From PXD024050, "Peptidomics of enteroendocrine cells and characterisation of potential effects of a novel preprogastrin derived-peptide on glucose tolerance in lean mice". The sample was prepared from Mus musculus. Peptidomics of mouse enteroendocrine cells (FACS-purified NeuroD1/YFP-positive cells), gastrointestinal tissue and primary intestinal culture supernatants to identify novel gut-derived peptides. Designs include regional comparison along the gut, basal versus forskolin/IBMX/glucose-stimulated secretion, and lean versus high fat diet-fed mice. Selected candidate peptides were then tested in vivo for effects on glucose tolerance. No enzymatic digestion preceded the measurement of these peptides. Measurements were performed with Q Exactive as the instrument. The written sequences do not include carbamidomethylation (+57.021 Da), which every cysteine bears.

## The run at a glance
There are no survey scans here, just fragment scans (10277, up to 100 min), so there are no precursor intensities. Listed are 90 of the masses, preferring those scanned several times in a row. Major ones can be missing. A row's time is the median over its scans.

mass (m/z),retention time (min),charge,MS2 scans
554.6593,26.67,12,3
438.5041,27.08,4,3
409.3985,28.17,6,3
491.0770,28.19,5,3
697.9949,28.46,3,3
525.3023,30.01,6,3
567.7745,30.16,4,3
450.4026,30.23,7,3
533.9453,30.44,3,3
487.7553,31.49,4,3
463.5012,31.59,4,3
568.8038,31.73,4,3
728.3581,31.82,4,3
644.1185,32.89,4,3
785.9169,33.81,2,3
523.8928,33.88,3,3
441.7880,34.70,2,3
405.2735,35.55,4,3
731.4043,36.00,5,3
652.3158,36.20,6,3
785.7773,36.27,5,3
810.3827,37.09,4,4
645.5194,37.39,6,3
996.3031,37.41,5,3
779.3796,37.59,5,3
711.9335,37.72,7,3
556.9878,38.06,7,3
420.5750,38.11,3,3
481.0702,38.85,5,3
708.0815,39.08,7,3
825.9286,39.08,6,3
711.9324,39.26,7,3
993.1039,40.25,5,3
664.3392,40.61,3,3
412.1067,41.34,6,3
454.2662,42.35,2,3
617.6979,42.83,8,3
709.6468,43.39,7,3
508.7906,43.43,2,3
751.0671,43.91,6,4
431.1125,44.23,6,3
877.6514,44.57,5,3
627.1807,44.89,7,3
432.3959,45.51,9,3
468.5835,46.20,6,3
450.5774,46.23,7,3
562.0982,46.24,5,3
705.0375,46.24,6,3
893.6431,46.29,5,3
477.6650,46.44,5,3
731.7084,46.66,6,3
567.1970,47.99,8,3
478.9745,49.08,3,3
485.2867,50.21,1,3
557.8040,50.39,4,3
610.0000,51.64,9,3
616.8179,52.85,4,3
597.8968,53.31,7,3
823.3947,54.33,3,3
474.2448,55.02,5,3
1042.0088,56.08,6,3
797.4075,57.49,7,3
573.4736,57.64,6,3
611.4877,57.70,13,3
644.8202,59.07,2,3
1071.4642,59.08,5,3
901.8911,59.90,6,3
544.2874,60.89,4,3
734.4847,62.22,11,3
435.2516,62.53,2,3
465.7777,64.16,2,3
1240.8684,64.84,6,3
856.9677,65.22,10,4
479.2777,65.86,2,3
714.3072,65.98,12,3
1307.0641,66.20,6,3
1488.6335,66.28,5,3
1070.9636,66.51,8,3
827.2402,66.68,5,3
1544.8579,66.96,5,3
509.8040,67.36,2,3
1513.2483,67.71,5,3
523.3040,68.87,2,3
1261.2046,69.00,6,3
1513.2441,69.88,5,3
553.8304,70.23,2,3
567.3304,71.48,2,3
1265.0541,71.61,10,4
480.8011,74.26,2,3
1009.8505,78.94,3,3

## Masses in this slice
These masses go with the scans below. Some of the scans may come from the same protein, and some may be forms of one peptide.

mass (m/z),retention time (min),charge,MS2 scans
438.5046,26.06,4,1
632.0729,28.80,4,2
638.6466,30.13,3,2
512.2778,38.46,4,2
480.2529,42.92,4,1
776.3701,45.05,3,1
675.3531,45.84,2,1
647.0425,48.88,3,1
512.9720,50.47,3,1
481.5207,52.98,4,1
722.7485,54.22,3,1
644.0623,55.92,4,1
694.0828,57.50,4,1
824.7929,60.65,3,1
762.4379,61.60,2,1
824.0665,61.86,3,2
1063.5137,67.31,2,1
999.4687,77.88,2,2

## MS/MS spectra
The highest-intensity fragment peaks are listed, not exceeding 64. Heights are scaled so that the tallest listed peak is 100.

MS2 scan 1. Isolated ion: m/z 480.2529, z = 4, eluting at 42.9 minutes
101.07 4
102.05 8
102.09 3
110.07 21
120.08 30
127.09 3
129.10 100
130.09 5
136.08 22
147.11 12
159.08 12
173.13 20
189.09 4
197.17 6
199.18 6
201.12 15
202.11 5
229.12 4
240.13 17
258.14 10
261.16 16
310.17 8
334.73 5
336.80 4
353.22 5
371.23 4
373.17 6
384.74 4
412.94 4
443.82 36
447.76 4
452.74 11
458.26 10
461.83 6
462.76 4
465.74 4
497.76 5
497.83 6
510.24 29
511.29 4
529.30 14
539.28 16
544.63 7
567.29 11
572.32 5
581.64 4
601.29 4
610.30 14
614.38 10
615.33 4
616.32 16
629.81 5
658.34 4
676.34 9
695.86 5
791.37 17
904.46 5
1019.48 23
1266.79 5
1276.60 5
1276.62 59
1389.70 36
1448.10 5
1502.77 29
Fragment matches: 147.11: y1 | 310.17: y2 | 539.28: y4 | 676.34: y5 | 791.37: y6 | 904.46: y7 | 452.74: y7(2+) | 1019.48: y8 | 510.24: y8(2+) | 610.30: y10(2+) | 1276.62: y11 | 1389.70: y12 | 1502.77: y13 | 616.32: y16(3+) | 159.08: b2 | 529.30: b5 | 129.10: y1-H2O | 130.09: y1-NH3 | 658.34: y5-H2O | 601.29: y10-H2O(2+) | 629.81: y11-H2O(2+) | 511.29: b5-H2O | 173.13: internal SI-CO | 201.12: internal SI | 229.12: internal ID | 240.13: internal EK-H2O | 258.14: internal EK | 353.22: internal EKL-H2O | 371.23: internal EKL | 373.17: internal GSID | 458.26: internal SEKL | 101.07: imm Q | 102.05: imm E | 110.07: imm H | 136.08: imm Y
Leading candidate: ASEKLLGSIDIDHTQYK, 99%
Protein: Myosin-8 (Myh8, P13542) (or a close relative)

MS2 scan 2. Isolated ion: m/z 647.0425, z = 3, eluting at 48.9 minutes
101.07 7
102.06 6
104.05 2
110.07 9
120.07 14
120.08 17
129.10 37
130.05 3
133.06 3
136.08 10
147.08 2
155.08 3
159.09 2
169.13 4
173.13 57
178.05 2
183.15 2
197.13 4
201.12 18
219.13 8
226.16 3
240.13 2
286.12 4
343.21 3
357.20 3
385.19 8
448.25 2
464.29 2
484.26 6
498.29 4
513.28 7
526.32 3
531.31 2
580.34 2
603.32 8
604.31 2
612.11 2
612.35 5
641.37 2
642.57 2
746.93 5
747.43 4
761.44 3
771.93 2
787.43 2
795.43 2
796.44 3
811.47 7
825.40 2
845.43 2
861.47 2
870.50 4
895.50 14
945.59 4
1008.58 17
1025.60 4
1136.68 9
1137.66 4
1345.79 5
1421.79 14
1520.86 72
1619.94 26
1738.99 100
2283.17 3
Fragment matches: 120.07: y1 | 219.13: y2 | 603.32: y6 | 771.93: y15(2+) | 1738.99: y17 | 580.34: y17(3+) | 201.12: b2 | 811.47: b16(2+) | 102.06: y1-H2O | 173.13: a2 | 641.37: p-NH3(3+) | 286.12: internal PGM | 385.19: internal PGMV | 484.26: internal PGMVV | 104.05: imm M
Leading candidate: TVPVGRVETGVLKPGMVVT, 85%; alternatively TVPVGRVEGTVLKPGMVVT, 5%
Two adjacent residues could be the other way round.
Protein: Elongation factor 1-alpha 1 (Eef1a1, P10126)

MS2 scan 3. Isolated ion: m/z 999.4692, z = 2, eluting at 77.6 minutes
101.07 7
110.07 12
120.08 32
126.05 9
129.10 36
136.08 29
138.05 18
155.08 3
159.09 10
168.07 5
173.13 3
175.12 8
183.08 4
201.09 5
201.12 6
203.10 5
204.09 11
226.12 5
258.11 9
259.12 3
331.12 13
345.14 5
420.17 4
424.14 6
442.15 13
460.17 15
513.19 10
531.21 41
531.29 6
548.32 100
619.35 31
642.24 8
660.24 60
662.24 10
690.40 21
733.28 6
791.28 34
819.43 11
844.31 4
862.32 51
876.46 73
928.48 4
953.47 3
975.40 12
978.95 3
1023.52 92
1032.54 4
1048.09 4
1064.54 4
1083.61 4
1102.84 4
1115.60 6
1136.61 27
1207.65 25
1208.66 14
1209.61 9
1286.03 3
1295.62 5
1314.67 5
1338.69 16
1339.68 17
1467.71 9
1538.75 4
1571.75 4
Fragment matches: 175.12: y1 | 548.32: y4 | 619.35: y5 | 690.40: y6 | 819.43: y7 | 876.46: y8 | 1023.52: y9 | 1136.61: y10 | 1207.65: y11 | 1338.69: y12 | 1467.71: y13 | 1538.75: y14 | 201.09: b2 | 258.11: b3 | 345.14: b4 | 460.17: b5 | 531.21: b6 | 660.24: b7 | 791.28: b8 | 862.32: b9 | 975.40: b10 | 531.29: y4-NH3 | 183.08: b2-H2O | 442.15: b5-H2O | 513.19: b6-H2O | 642.24: b7-H2O | 844.31: b9-H2O | 331.12: internal AGSD | 120.08: imm F | 136.08: imm Y
Leading candidate: (ac)-SAGSDAEMAIFGEAAPYLR, 99%
Protein: Myosin-8 (Myh8, P13542)

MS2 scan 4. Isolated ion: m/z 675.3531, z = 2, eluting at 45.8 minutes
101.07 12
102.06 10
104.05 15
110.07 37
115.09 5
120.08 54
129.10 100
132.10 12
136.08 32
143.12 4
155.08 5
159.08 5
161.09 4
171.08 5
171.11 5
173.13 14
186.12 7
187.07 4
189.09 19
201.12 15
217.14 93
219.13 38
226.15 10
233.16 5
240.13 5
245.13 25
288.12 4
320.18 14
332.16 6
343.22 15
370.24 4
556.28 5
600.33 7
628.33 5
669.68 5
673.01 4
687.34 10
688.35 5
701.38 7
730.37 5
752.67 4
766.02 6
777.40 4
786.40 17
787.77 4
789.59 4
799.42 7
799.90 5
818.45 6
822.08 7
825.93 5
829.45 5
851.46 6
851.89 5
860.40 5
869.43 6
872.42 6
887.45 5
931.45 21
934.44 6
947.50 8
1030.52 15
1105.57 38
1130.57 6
Fragment matches: 132.10: y1 | 219.13: y2 | 320.18: y3 | 818.45: y8 | 947.50: y9 | 1105.57: y11 | 245.13: b2 | 332.16: b3 | 860.40: b8 | 931.45: b9 | 1030.52: b10 | 201.12: y2-H2O | 217.14: a2 | 288.12: internal SAE | 370.24: internal KAAV | 102.06: imm E | 104.05: imm M
Leading candidate: MLSAEEKAAVTSL, 99%
Protein: Hemoglobin fetal subunit beta (P02081, Bos taurus) (or a close relative), a common contaminant

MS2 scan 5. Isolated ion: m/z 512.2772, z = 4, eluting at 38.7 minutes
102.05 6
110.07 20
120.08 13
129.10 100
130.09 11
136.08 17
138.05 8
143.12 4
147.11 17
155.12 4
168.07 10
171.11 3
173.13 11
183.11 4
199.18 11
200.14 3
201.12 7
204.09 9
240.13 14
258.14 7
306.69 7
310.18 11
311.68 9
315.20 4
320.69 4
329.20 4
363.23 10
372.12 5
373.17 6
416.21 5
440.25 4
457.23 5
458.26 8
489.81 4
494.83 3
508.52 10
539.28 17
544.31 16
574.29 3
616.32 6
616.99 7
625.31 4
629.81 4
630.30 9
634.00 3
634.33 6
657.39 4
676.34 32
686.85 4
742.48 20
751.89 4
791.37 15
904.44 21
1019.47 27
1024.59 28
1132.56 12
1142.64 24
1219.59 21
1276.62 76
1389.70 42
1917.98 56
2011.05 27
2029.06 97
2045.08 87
Relative to scan 1, the neutral mass is about 128.10 Da heavier. The peaks in common include that scan's y2, y4, y5, y6, y8, y11, y12 and y16(3+). Shifted by that mass: scan 1's b5 to 657.39 (b6 here).
Fragment matches: 147.11: y1 | 310.18: y2 | 539.28: y4 | 676.34: y5 | 791.37: y6 | 1019.47: y8 | 1132.56: y9 | 1219.59: y10 | 1276.62: y11 | 1389.70: y12 | 751.89: y13(2+) | 616.32: y16(3+) | 1917.98: y17 | 200.14: b2 | 416.21: b4 | 544.31: b5 | 657.39: b6 | 329.20: b6(2+) | 1142.64: b11 | 634.00: b17(3+) | 129.10: y1-H2O | 130.09: y1-NH3 | 629.81: y11-H2O(2+) | 630.30: y11-NH3(2+) | 183.11: b2-NH3 | 320.69: b6-NH3(2+) | 143.12: internal LG-CO | 171.11: internal LG | 173.13: internal SI-CO | 201.12: internal SI | 240.13: internal EK-H2O | 258.14: internal EK | 373.17: internal GSID | 457.23: internal IDID | 458.26: internal SEKL | 102.05: imm E | 110.07: imm H | 136.08: imm Y | 634.33: b17(3+)+i
Leading candidate: KASEKLLGSIDIDHTQYK, 99%
Protein: Myosin-8 (Myh8, P13542) (or a close relative)

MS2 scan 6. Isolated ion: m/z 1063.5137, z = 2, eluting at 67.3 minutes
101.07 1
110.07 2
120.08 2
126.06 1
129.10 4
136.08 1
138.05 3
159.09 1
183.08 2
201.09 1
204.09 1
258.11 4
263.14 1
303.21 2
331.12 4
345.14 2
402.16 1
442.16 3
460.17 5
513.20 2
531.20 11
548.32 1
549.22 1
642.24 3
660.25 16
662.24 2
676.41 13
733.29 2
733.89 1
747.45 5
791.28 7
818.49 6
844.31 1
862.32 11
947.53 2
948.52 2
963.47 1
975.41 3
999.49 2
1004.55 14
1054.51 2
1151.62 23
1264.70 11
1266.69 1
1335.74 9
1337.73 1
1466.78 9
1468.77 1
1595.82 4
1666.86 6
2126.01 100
Against scan 3, this peptide measures about 128.09 Da heavier. The peaks in common include that scan's b3, b4, b5, b6, b7, b8, b9 and b10. Moved by the same mass: scan 3's y1 to 303.21 (y2 here), y4 to 676.41 (y5 here), y5 to 747.45 (y6 here), y6 to 818.49 (y7 here), y7 to 947.53 (y8 here).
Fragment matches: 303.21: y2 | 676.41: y5 | 747.45: y6 | 818.49: y7 | 947.53: y8 | 1004.55: y9 | 1151.62: y10 | 1264.70: y11 | 1335.74: y12 | 1466.78: y13 | 733.89: y13(2+) | 1595.82: y14 | 1666.86: y15 | 963.47: y18(2+) | 201.09: b2 | 258.11: b3 | 345.14: b4 | 460.17: b5 | 531.20: b6 | 660.25: b7 | 791.28: b8 | 862.32: b9 | 975.41: b10 | 129.10: y1-H2O | 183.08: b2-H2O | 442.16: b5-H2O | 513.20: b6-H2O | 642.24: b7-H2O | 844.31: b9-H2O | 1054.51: p-H2O(2+) | 2126.01: p | 331.12: internal AGSD | 120.08: imm F | 136.08: imm Y
Leading candidate: (ac)-SAGSDAEMAIFGEAAPYLRK, 99%
Protein: Myosin-8 (Myh8, P13542)

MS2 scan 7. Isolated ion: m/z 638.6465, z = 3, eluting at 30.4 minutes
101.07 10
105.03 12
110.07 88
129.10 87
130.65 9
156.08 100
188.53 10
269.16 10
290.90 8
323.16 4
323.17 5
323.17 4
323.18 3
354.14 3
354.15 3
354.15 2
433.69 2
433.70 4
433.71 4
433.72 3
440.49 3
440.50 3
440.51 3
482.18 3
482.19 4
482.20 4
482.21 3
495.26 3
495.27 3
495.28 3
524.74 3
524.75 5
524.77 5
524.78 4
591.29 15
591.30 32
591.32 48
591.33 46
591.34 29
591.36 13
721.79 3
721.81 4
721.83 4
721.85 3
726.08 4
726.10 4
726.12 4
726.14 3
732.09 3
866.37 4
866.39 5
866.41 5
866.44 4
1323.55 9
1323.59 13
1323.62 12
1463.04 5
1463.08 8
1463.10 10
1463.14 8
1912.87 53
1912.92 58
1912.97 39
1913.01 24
Fragment matches: 156.08: y1 | 269.16: y2 | 591.33: y5 | 524.77: y9(2+) | 354.14: b3 | 482.20: b4 | 866.41: b7 | 433.71: b7(2+) | 1323.62: b11 | 323.17: internal PPQ | 101.07: imm Q | 110.07: imm H
Leading candidate: (ac)-SSHQQKQPCTVPPQLH, 90%
Protein: Cornifin-A (Sprr1a, Q62266)

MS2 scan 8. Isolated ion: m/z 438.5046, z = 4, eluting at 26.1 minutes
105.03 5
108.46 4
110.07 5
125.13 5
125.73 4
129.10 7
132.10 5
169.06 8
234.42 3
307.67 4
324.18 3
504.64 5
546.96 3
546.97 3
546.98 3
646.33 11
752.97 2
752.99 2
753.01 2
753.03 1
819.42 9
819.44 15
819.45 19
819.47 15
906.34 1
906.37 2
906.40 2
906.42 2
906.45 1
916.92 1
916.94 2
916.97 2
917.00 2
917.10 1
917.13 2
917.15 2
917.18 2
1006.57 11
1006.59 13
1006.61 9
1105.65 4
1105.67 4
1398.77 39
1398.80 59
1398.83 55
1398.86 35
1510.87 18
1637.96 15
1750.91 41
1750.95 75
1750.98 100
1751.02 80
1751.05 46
Fragment matches: 132.10: y1 | 1006.59: y8 | 1105.65: y9 | 1398.83: y11 | 504.64: y12(3+) | 169.06: b2 | 646.33: b6 | 1750.98: p | 110.07: imm H
Leading candidate: (pyro)-QGALHRVPLRRHQSL, 90%
Protein: Cathepsin E (Ctse, P70269)

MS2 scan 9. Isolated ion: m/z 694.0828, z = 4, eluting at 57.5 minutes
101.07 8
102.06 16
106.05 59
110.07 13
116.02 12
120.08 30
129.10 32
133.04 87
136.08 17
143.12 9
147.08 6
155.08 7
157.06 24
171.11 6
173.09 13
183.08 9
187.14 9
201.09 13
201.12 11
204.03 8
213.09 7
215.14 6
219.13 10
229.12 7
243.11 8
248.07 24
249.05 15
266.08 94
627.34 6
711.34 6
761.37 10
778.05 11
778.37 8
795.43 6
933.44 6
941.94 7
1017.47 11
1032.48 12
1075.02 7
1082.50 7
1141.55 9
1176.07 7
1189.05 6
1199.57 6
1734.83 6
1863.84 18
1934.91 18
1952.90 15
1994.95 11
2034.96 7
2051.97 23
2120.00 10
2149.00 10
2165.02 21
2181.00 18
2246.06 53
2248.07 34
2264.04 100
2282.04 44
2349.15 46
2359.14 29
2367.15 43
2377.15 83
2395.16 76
Fragment matches: 106.05: y1 | 266.08: y2 | 201.09: b2 | 1734.83: b14 | 1952.90: b16 | 2051.97: b17 | 2181.00: b18 | 2282.04: b19 | 1141.55: b19(2+) | 761.37: b19(3+) | 2395.16: b20 | 248.07: y2-H2O | 183.08: b2-H2O | 1863.84: b15-H2O | 1934.91: b16-H2O | 2034.96: b17-NH3 | 1017.47: b17-H2O(2+) | 1082.50: b18-NH3(2+) | 2264.04: b19-H2O | 2377.15: b20-H2O | 1189.05: b20-H2O(2+) | 102.06: a1 | 173.09: a2 | 2367.15: a20 | 143.12: internal AV-CO | 171.11: internal AV | 187.14: internal TI-CO | 201.12: internal VE-CO | 215.14: internal TI | 229.12: internal VE | 110.07: imm H | 120.08: imm F | 133.04: imm C(cam)
Leading candidate: EASNCFTIRHFENKFAVETLICS, 90%
Protein: Integral membrane protein 2B (Itm2b, O89051)

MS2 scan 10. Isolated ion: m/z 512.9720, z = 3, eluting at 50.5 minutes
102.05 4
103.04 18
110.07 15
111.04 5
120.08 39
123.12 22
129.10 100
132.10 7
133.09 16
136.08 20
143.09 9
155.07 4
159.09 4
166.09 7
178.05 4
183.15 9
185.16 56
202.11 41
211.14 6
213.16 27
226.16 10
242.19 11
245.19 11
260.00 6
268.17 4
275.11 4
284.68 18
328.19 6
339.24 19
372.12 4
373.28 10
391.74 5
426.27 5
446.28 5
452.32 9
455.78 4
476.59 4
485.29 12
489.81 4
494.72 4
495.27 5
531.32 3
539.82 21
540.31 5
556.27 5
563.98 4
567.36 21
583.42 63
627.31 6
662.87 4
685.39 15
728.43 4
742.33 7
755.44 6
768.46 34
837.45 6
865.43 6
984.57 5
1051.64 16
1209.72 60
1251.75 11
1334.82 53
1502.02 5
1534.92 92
Fragment matches: 132.10: y1 | 245.19: y2 | 373.28: y3 | 583.42: y5 | 984.57: y10 | 1209.72: y12 | 662.87: y13(2+) | 213.16: b2 | 328.19: b3 | 426.27: y9-H2O(2+) | 268.17: b5-H2O(2+) | 865.43: b9-H2O | 185.16: a2 | 339.24: internal PLK | 452.32: internal PLKI | 556.27: internal PKDAGS
Leading candidate: IVDPKDAGSAPLKIL, 99%
Protein: Filamin-B (Flnb, Q80X90)

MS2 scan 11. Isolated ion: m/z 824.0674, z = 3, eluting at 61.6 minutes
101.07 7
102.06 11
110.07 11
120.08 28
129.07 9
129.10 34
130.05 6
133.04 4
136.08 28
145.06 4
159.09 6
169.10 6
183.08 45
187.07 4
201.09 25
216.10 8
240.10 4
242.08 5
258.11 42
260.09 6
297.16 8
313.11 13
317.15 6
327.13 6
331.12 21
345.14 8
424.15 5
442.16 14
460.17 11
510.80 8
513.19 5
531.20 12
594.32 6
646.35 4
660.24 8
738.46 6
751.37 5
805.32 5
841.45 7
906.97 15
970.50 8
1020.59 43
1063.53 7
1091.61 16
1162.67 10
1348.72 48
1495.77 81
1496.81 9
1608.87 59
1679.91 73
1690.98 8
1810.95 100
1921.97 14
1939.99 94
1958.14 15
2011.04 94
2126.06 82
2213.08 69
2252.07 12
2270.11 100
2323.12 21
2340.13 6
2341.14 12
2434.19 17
Against scan 6, this peptide measures about 344.17 Da heavier. Shared peaks include that scan's b2, b3, b4, b5, b6 and b7. Moved by the same mass: that scan's y5 to 1020.59 (y8 here), y6 to 1091.61 (y9 here), y7 to 1162.67 (y10 here), y9 to 1348.72 (y12 here), y10 to 1495.77 (y13 here).
Fragment matches: 1020.59: y8 | 510.80: y8(2+) | 1091.61: y9 | 1162.67: y10 | 646.35: y11(2+) | 1348.72: y12 | 1495.77: y13 | 1608.87: y14 | 1679.91: y15 | 1810.95: y16 | 1939.99: y17 | 970.50: y17(2+) | 2011.04: y18 | 2126.06: y19 | 1063.53: y19(2+) | 2213.08: y20 | 2270.11: y21 | 2341.14: y22 | 130.05: b1 | 201.09: b2 | 258.11: b3 | 345.14: b4 | 460.17: b5 | 531.20: b6 | 660.24: b7 | 129.10: y1-H2O | 1921.97: y17-H2O | 2252.07: y21-H2O | 2323.12: y22-H2O | 183.08: b2-H2O | 240.10: b3-H2O | 327.13: b4-H2O | 442.16: b5-H2O | 513.19: b6-H2O | 102.06: a1 | 317.15: a4 | 101.07: internal AG-CO | 129.07: internal AG | 145.06: internal GS | 169.10: internal AP | 187.07: internal DA | 216.10: internal AGS | 242.08: internal GSD-H2O | 260.09: internal GSD | 331.12: internal AGSD | 120.08: imm F | 136.08: imm Y
Leading candidate: (ac)-SAGSDAEMAIFGEAAPYLRKSEK, 99%
Protein: Myosin-8 (Myh8, P13542)

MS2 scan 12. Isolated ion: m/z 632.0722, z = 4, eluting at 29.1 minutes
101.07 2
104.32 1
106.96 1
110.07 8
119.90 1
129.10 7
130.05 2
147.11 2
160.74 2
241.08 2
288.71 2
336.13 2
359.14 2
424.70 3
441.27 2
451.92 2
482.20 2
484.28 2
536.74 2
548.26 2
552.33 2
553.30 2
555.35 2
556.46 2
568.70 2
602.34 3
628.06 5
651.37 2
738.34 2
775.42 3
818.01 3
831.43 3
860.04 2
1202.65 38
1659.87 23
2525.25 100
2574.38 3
Fragment matches: 147.11: y1 | 553.30: y9(2+) | 1202.65: y10 | 651.37: y11(2+) | 1659.87: y14 | 130.05: b1 | 482.20: b4 | 738.34: b6 | 129.10: y1-H2O | 484.28: y4-H2O | 336.13: b3-H2O | 424.70: b7-H2O(2+) | 2525.25: p | 359.14: internal PCT | 101.07: imm Q | 110.07: imm H
Leading candidate: (ac)-SSHQQKQPCTVPPQLHQQQVK, 90%
Protein: Cornifin-A (Sprr1a, Q62266)

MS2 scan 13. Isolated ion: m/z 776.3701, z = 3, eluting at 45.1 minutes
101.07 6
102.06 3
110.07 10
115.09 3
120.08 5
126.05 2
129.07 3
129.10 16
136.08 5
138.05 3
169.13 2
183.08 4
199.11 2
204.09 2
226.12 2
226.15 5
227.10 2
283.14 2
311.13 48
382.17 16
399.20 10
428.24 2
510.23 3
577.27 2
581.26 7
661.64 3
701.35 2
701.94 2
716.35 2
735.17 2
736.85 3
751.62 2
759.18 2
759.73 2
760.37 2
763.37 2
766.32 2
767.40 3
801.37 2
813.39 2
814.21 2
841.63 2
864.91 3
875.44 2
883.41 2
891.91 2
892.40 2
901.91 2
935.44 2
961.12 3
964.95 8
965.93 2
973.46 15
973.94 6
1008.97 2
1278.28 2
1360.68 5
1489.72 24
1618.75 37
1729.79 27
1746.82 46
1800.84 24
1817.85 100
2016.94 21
Fragment matches: 428.24: y7(2+) | 1360.68: y11 | 1489.72: y12 | 1618.75: y13 | 1746.82: y14 | 1817.85: y15 | 973.46: y16(2+) | 2016.94: y17 | 1008.97: y17(2+) | 183.08: b2 | 311.13: b3 | 382.17: b4 | 510.23: b5 | 581.26: b6 | 767.40: y6-NH3 | 736.85: y12-NH3(2+) | 801.37: y13-NH3(2+) | 1729.79: y14-NH3 | 864.91: y14-H2O(2+) | 1800.84: y15-NH3 | 964.95: y16-NH3(2+) | 283.14: a3 | 399.20: internal AQAQ | 101.07: imm Q | 102.06: imm E
Leading candidate: (pyro)-QAQAQAQEETCIMAPRERIN, 90%
Protein: Trefoil factor 1 (Tff1, Q08423)

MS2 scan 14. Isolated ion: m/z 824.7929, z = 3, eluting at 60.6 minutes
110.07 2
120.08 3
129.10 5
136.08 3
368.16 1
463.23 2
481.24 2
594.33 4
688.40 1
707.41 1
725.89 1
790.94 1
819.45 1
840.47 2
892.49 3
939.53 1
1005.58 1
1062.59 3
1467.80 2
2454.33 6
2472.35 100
Fragment matches: 688.40: y6 | 892.49: y8 | 1005.58: y9 | 1062.59: y10 | 840.47: b8 | 939.53: b9 | 1467.80: b15 | 790.94: b16(2+) | 819.45: b17(2+) | 725.89: b15-NH3(2+) | 2472.35: p | 120.08: imm F
Leading candidate: (ac)-SSSRPVALVTGANKGIGFAITRDL, 90%
Protein: Carbonyl reductase [NADPH] 1 (Cbr1, P48758)

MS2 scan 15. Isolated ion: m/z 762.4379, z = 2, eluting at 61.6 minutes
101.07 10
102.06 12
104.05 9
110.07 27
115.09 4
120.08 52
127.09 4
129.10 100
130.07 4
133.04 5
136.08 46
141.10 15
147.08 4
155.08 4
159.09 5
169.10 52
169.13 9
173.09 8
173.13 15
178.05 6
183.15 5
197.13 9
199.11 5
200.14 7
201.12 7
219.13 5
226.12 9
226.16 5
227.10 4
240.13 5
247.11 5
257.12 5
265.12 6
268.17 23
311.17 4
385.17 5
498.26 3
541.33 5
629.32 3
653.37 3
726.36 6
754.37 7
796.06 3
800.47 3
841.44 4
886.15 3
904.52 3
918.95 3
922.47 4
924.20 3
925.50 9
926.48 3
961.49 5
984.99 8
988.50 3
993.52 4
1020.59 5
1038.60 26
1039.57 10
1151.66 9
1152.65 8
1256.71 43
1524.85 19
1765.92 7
Fragment matches: 219.13: y2 | 1256.71: y12 | 169.10: b2 | 268.17: b3 | 993.52: b10 | 653.37: b13(2+) | 201.12: y2-H2O | 141.10: a2 | 385.17: internal PASE | 498.26: internal PASEL | 102.06: imm E
Leading candidate: APVPASELLDAKILS, 90%
Protein: Plectin (Plec, Q9QXS1)

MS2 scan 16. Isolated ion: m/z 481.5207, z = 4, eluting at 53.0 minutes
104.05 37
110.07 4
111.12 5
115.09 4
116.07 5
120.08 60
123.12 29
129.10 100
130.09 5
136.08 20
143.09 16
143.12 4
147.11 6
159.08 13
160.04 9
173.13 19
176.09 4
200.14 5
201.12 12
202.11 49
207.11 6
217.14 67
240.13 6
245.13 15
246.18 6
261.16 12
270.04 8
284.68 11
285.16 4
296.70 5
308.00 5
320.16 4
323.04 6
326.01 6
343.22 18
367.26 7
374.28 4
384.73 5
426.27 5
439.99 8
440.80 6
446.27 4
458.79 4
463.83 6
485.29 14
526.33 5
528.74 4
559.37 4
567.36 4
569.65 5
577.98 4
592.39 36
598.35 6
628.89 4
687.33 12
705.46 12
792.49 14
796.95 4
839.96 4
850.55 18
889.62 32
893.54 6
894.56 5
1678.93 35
Against scan 4, this peptide measures about 573.36 Da heavier. Shared peaks include scan 4's b2. Moved by the same mass: that scan's y1 to 705.46 (y6 here), y2 to 792.49 (y7 here), y3 to 893.54 (y8 here), y11 to 1678.93 (y16 here).
Fragment matches: 147.11: y1 | 246.18: y2 | 374.28: y3 | 592.39: y5 | 296.70: y5(2+) | 705.46: y6 | 792.49: y7 | 893.54: y8 | 1678.93: y16 | 839.96: y16(2+) | 245.13: b2 | 129.10: y1-H2O | 130.09: y1-NH3 | 217.14: a2 | 104.05: imm M | 120.08: imm F
Leading candidate: MLSAEEKAAVTSLFAKVK, 90%
Protein: Hemoglobin fetal subunit beta (P02081, Bos taurus) (or a close relative), a common contaminant

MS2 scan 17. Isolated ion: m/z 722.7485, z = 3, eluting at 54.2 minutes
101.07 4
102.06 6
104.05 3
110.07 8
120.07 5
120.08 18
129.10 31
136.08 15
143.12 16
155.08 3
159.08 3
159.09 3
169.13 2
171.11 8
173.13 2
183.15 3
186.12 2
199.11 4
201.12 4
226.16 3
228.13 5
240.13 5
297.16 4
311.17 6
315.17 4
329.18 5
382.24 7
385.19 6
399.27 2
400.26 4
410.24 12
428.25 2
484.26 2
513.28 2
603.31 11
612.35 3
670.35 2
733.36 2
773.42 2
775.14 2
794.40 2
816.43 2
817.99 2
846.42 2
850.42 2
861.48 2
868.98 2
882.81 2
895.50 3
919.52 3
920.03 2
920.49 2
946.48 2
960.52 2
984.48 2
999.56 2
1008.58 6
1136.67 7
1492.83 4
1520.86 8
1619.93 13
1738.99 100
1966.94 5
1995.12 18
Against scan 2, the neutral mass is about 227.12 Da heavier. The peaks in common include scan 2's y1, y6 and y17. Shifted by that mass: that scan's b2 to 428.25 (b5 here).
Fragment matches: 120.07: y1 | 603.31: y6 | 1738.99: y17 | 171.11: b2 | 228.13: b3 | 329.18: b4 | 428.25: b5 | 102.06: y1-H2O | 201.12: y2-H2O | 861.48: y17-NH3(2+) | 311.17: b4-H2O | 410.24: b5-H2O | 143.12: a2 | 400.26: a5 | 155.08: internal PG | 159.08: internal GT | 226.16: internal KP | 385.19: internal PGMV | 484.26: internal PGMVV | 104.05: imm M
Leading candidate: GIGTVPVGRVETGVLKPGMVVT, 90%
Protein: Elongation factor 1-alpha 1 (Eef1a1, P10126)

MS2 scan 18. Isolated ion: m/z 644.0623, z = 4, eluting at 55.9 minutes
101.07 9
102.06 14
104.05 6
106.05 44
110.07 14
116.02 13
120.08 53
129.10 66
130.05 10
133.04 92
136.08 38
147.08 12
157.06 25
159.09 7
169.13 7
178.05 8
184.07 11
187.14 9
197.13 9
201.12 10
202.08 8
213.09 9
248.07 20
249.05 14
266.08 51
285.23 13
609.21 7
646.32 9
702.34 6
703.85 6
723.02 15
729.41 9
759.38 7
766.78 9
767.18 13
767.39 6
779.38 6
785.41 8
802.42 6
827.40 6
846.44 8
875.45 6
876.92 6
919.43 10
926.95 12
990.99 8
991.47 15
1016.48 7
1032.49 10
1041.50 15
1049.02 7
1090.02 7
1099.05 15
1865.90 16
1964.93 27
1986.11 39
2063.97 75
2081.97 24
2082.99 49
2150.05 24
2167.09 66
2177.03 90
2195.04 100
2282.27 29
Compared with scan 9, the neutral mass is about 200.08 Da lighter. Recurring here: that scan's y1 and y2. Shifted by that mass, divided by the ion's charge: scan 9's b19 to 2081.97 (b17 here), b19(2+) to 1041.50 (b17(2+) here), b20 to 2195.04 (b18 here).
Fragment matches: 106.05: y1 | 266.08: y2 | 779.38: y13(2+) | 202.08: b2 | 1016.48: b8 | 876.92: b14(2+) | 990.99: b16(2+) | 2081.97: b17 | 1041.50: b17(2+) | 2195.04: b18 | 248.07: y2-H2O | 184.07: b2-H2O | 2063.97: b17-H2O | 1032.49: b17-H2O(2+) | 2177.03: b18-H2O | 2167.09: a18 | 102.06: imm E | 110.07: imm H | 120.08: imm F | 133.04: imm C(cam) | 2082.99: b17+i
Leading candidate: SNCFTIRHFENKFAVETLICS, 90%
Protein: Integral membrane protein 2B (Itm2b, O89051)

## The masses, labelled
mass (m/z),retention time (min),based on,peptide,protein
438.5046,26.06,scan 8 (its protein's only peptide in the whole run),(pyro)-QGALHRVPLRRHQSL,Ctse (rests on one peptide)
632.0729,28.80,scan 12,(ac)-SSHQQKQPCTVPPQLHQQQVK,Sprr1a
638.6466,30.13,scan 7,(ac)-SSHQQKQPCTVPPQLH,Sprr1a
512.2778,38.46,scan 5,KASEKLLGSIDIDHTQYK,Myh8 (or a close relative)
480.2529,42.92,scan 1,ASEKLLGSIDIDHTQYK,Myh8 (or a close relative)
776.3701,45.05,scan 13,(pyro)-QAQAQAQEETCIMAPRERIN,Tff1
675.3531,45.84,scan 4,MLSAEEKAAVTSL,"Hemoglobin fetal subunit beta (P02081) of Bos taurus (or a close relative), a contaminant"
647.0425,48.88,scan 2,TVPVGRVETGVLKPGMVVT,Eef1a1
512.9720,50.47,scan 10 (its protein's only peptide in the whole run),IVDPKDAGSAPLKIL,Flnb (rests on one peptide)
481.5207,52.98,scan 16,MLSAEEKAAVTSLFAKVK,"Hemoglobin fetal subunit beta (P02081) of Bos taurus (or a close relative), a contaminant"
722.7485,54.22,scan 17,GIGTVPVGRVETGVLKPGMVVT,Eef1a1
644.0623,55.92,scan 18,SNCFTIRHFENKFAVETLICS,Itm2b
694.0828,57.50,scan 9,EASNCFTIRHFENKFAVETLICS,Itm2b
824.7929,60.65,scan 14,(ac)-SSSRPVALVTGANKGIGFAITRDL,Cbr1
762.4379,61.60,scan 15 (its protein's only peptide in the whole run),APVPASELLDAKILS,Plec (rests on one peptide)
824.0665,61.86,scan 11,(ac)-SAGSDAEMAIFGEAAPYLRKSEK,Myh8
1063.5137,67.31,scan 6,(ac)-SAGSDAEMAIFGEAAPYLRK,Myh8
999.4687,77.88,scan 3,(ac)-SAGSDAEMAIFGEAAPYLR,Myh8

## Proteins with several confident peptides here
- Scans 1, 3, 5, 6 and 11: 5 peptides of Myosin-8 (Myh8, P13542). These scans cover residues 2-24 and 743-760 of its 1937 residues. 2 of the peptides could also come from a close relative.
- Scans 2 and 17: 2 peptides of Elongation factor 1-alpha 1 (Eef1a1, P10126). These scans cover residues 258-279 of its 462 residues.
- Scans 4 and 16: 2 peptides of Hemoglobin fetal subunit beta (P02081, Bos taurus), a common contaminant. These scans cover residues 1-18 of its 145 residues.
- Scans 7 and 12: 2 peptides of Cornifin-A (Sprr1a, Q62266). These scans cover residues 2-22 of its 144 residues.
- Scans 9 and 18: 2 peptides of Integral membrane protein 2B (Itm2b, O89051). These scans cover residues 244-266 of its 266 residues.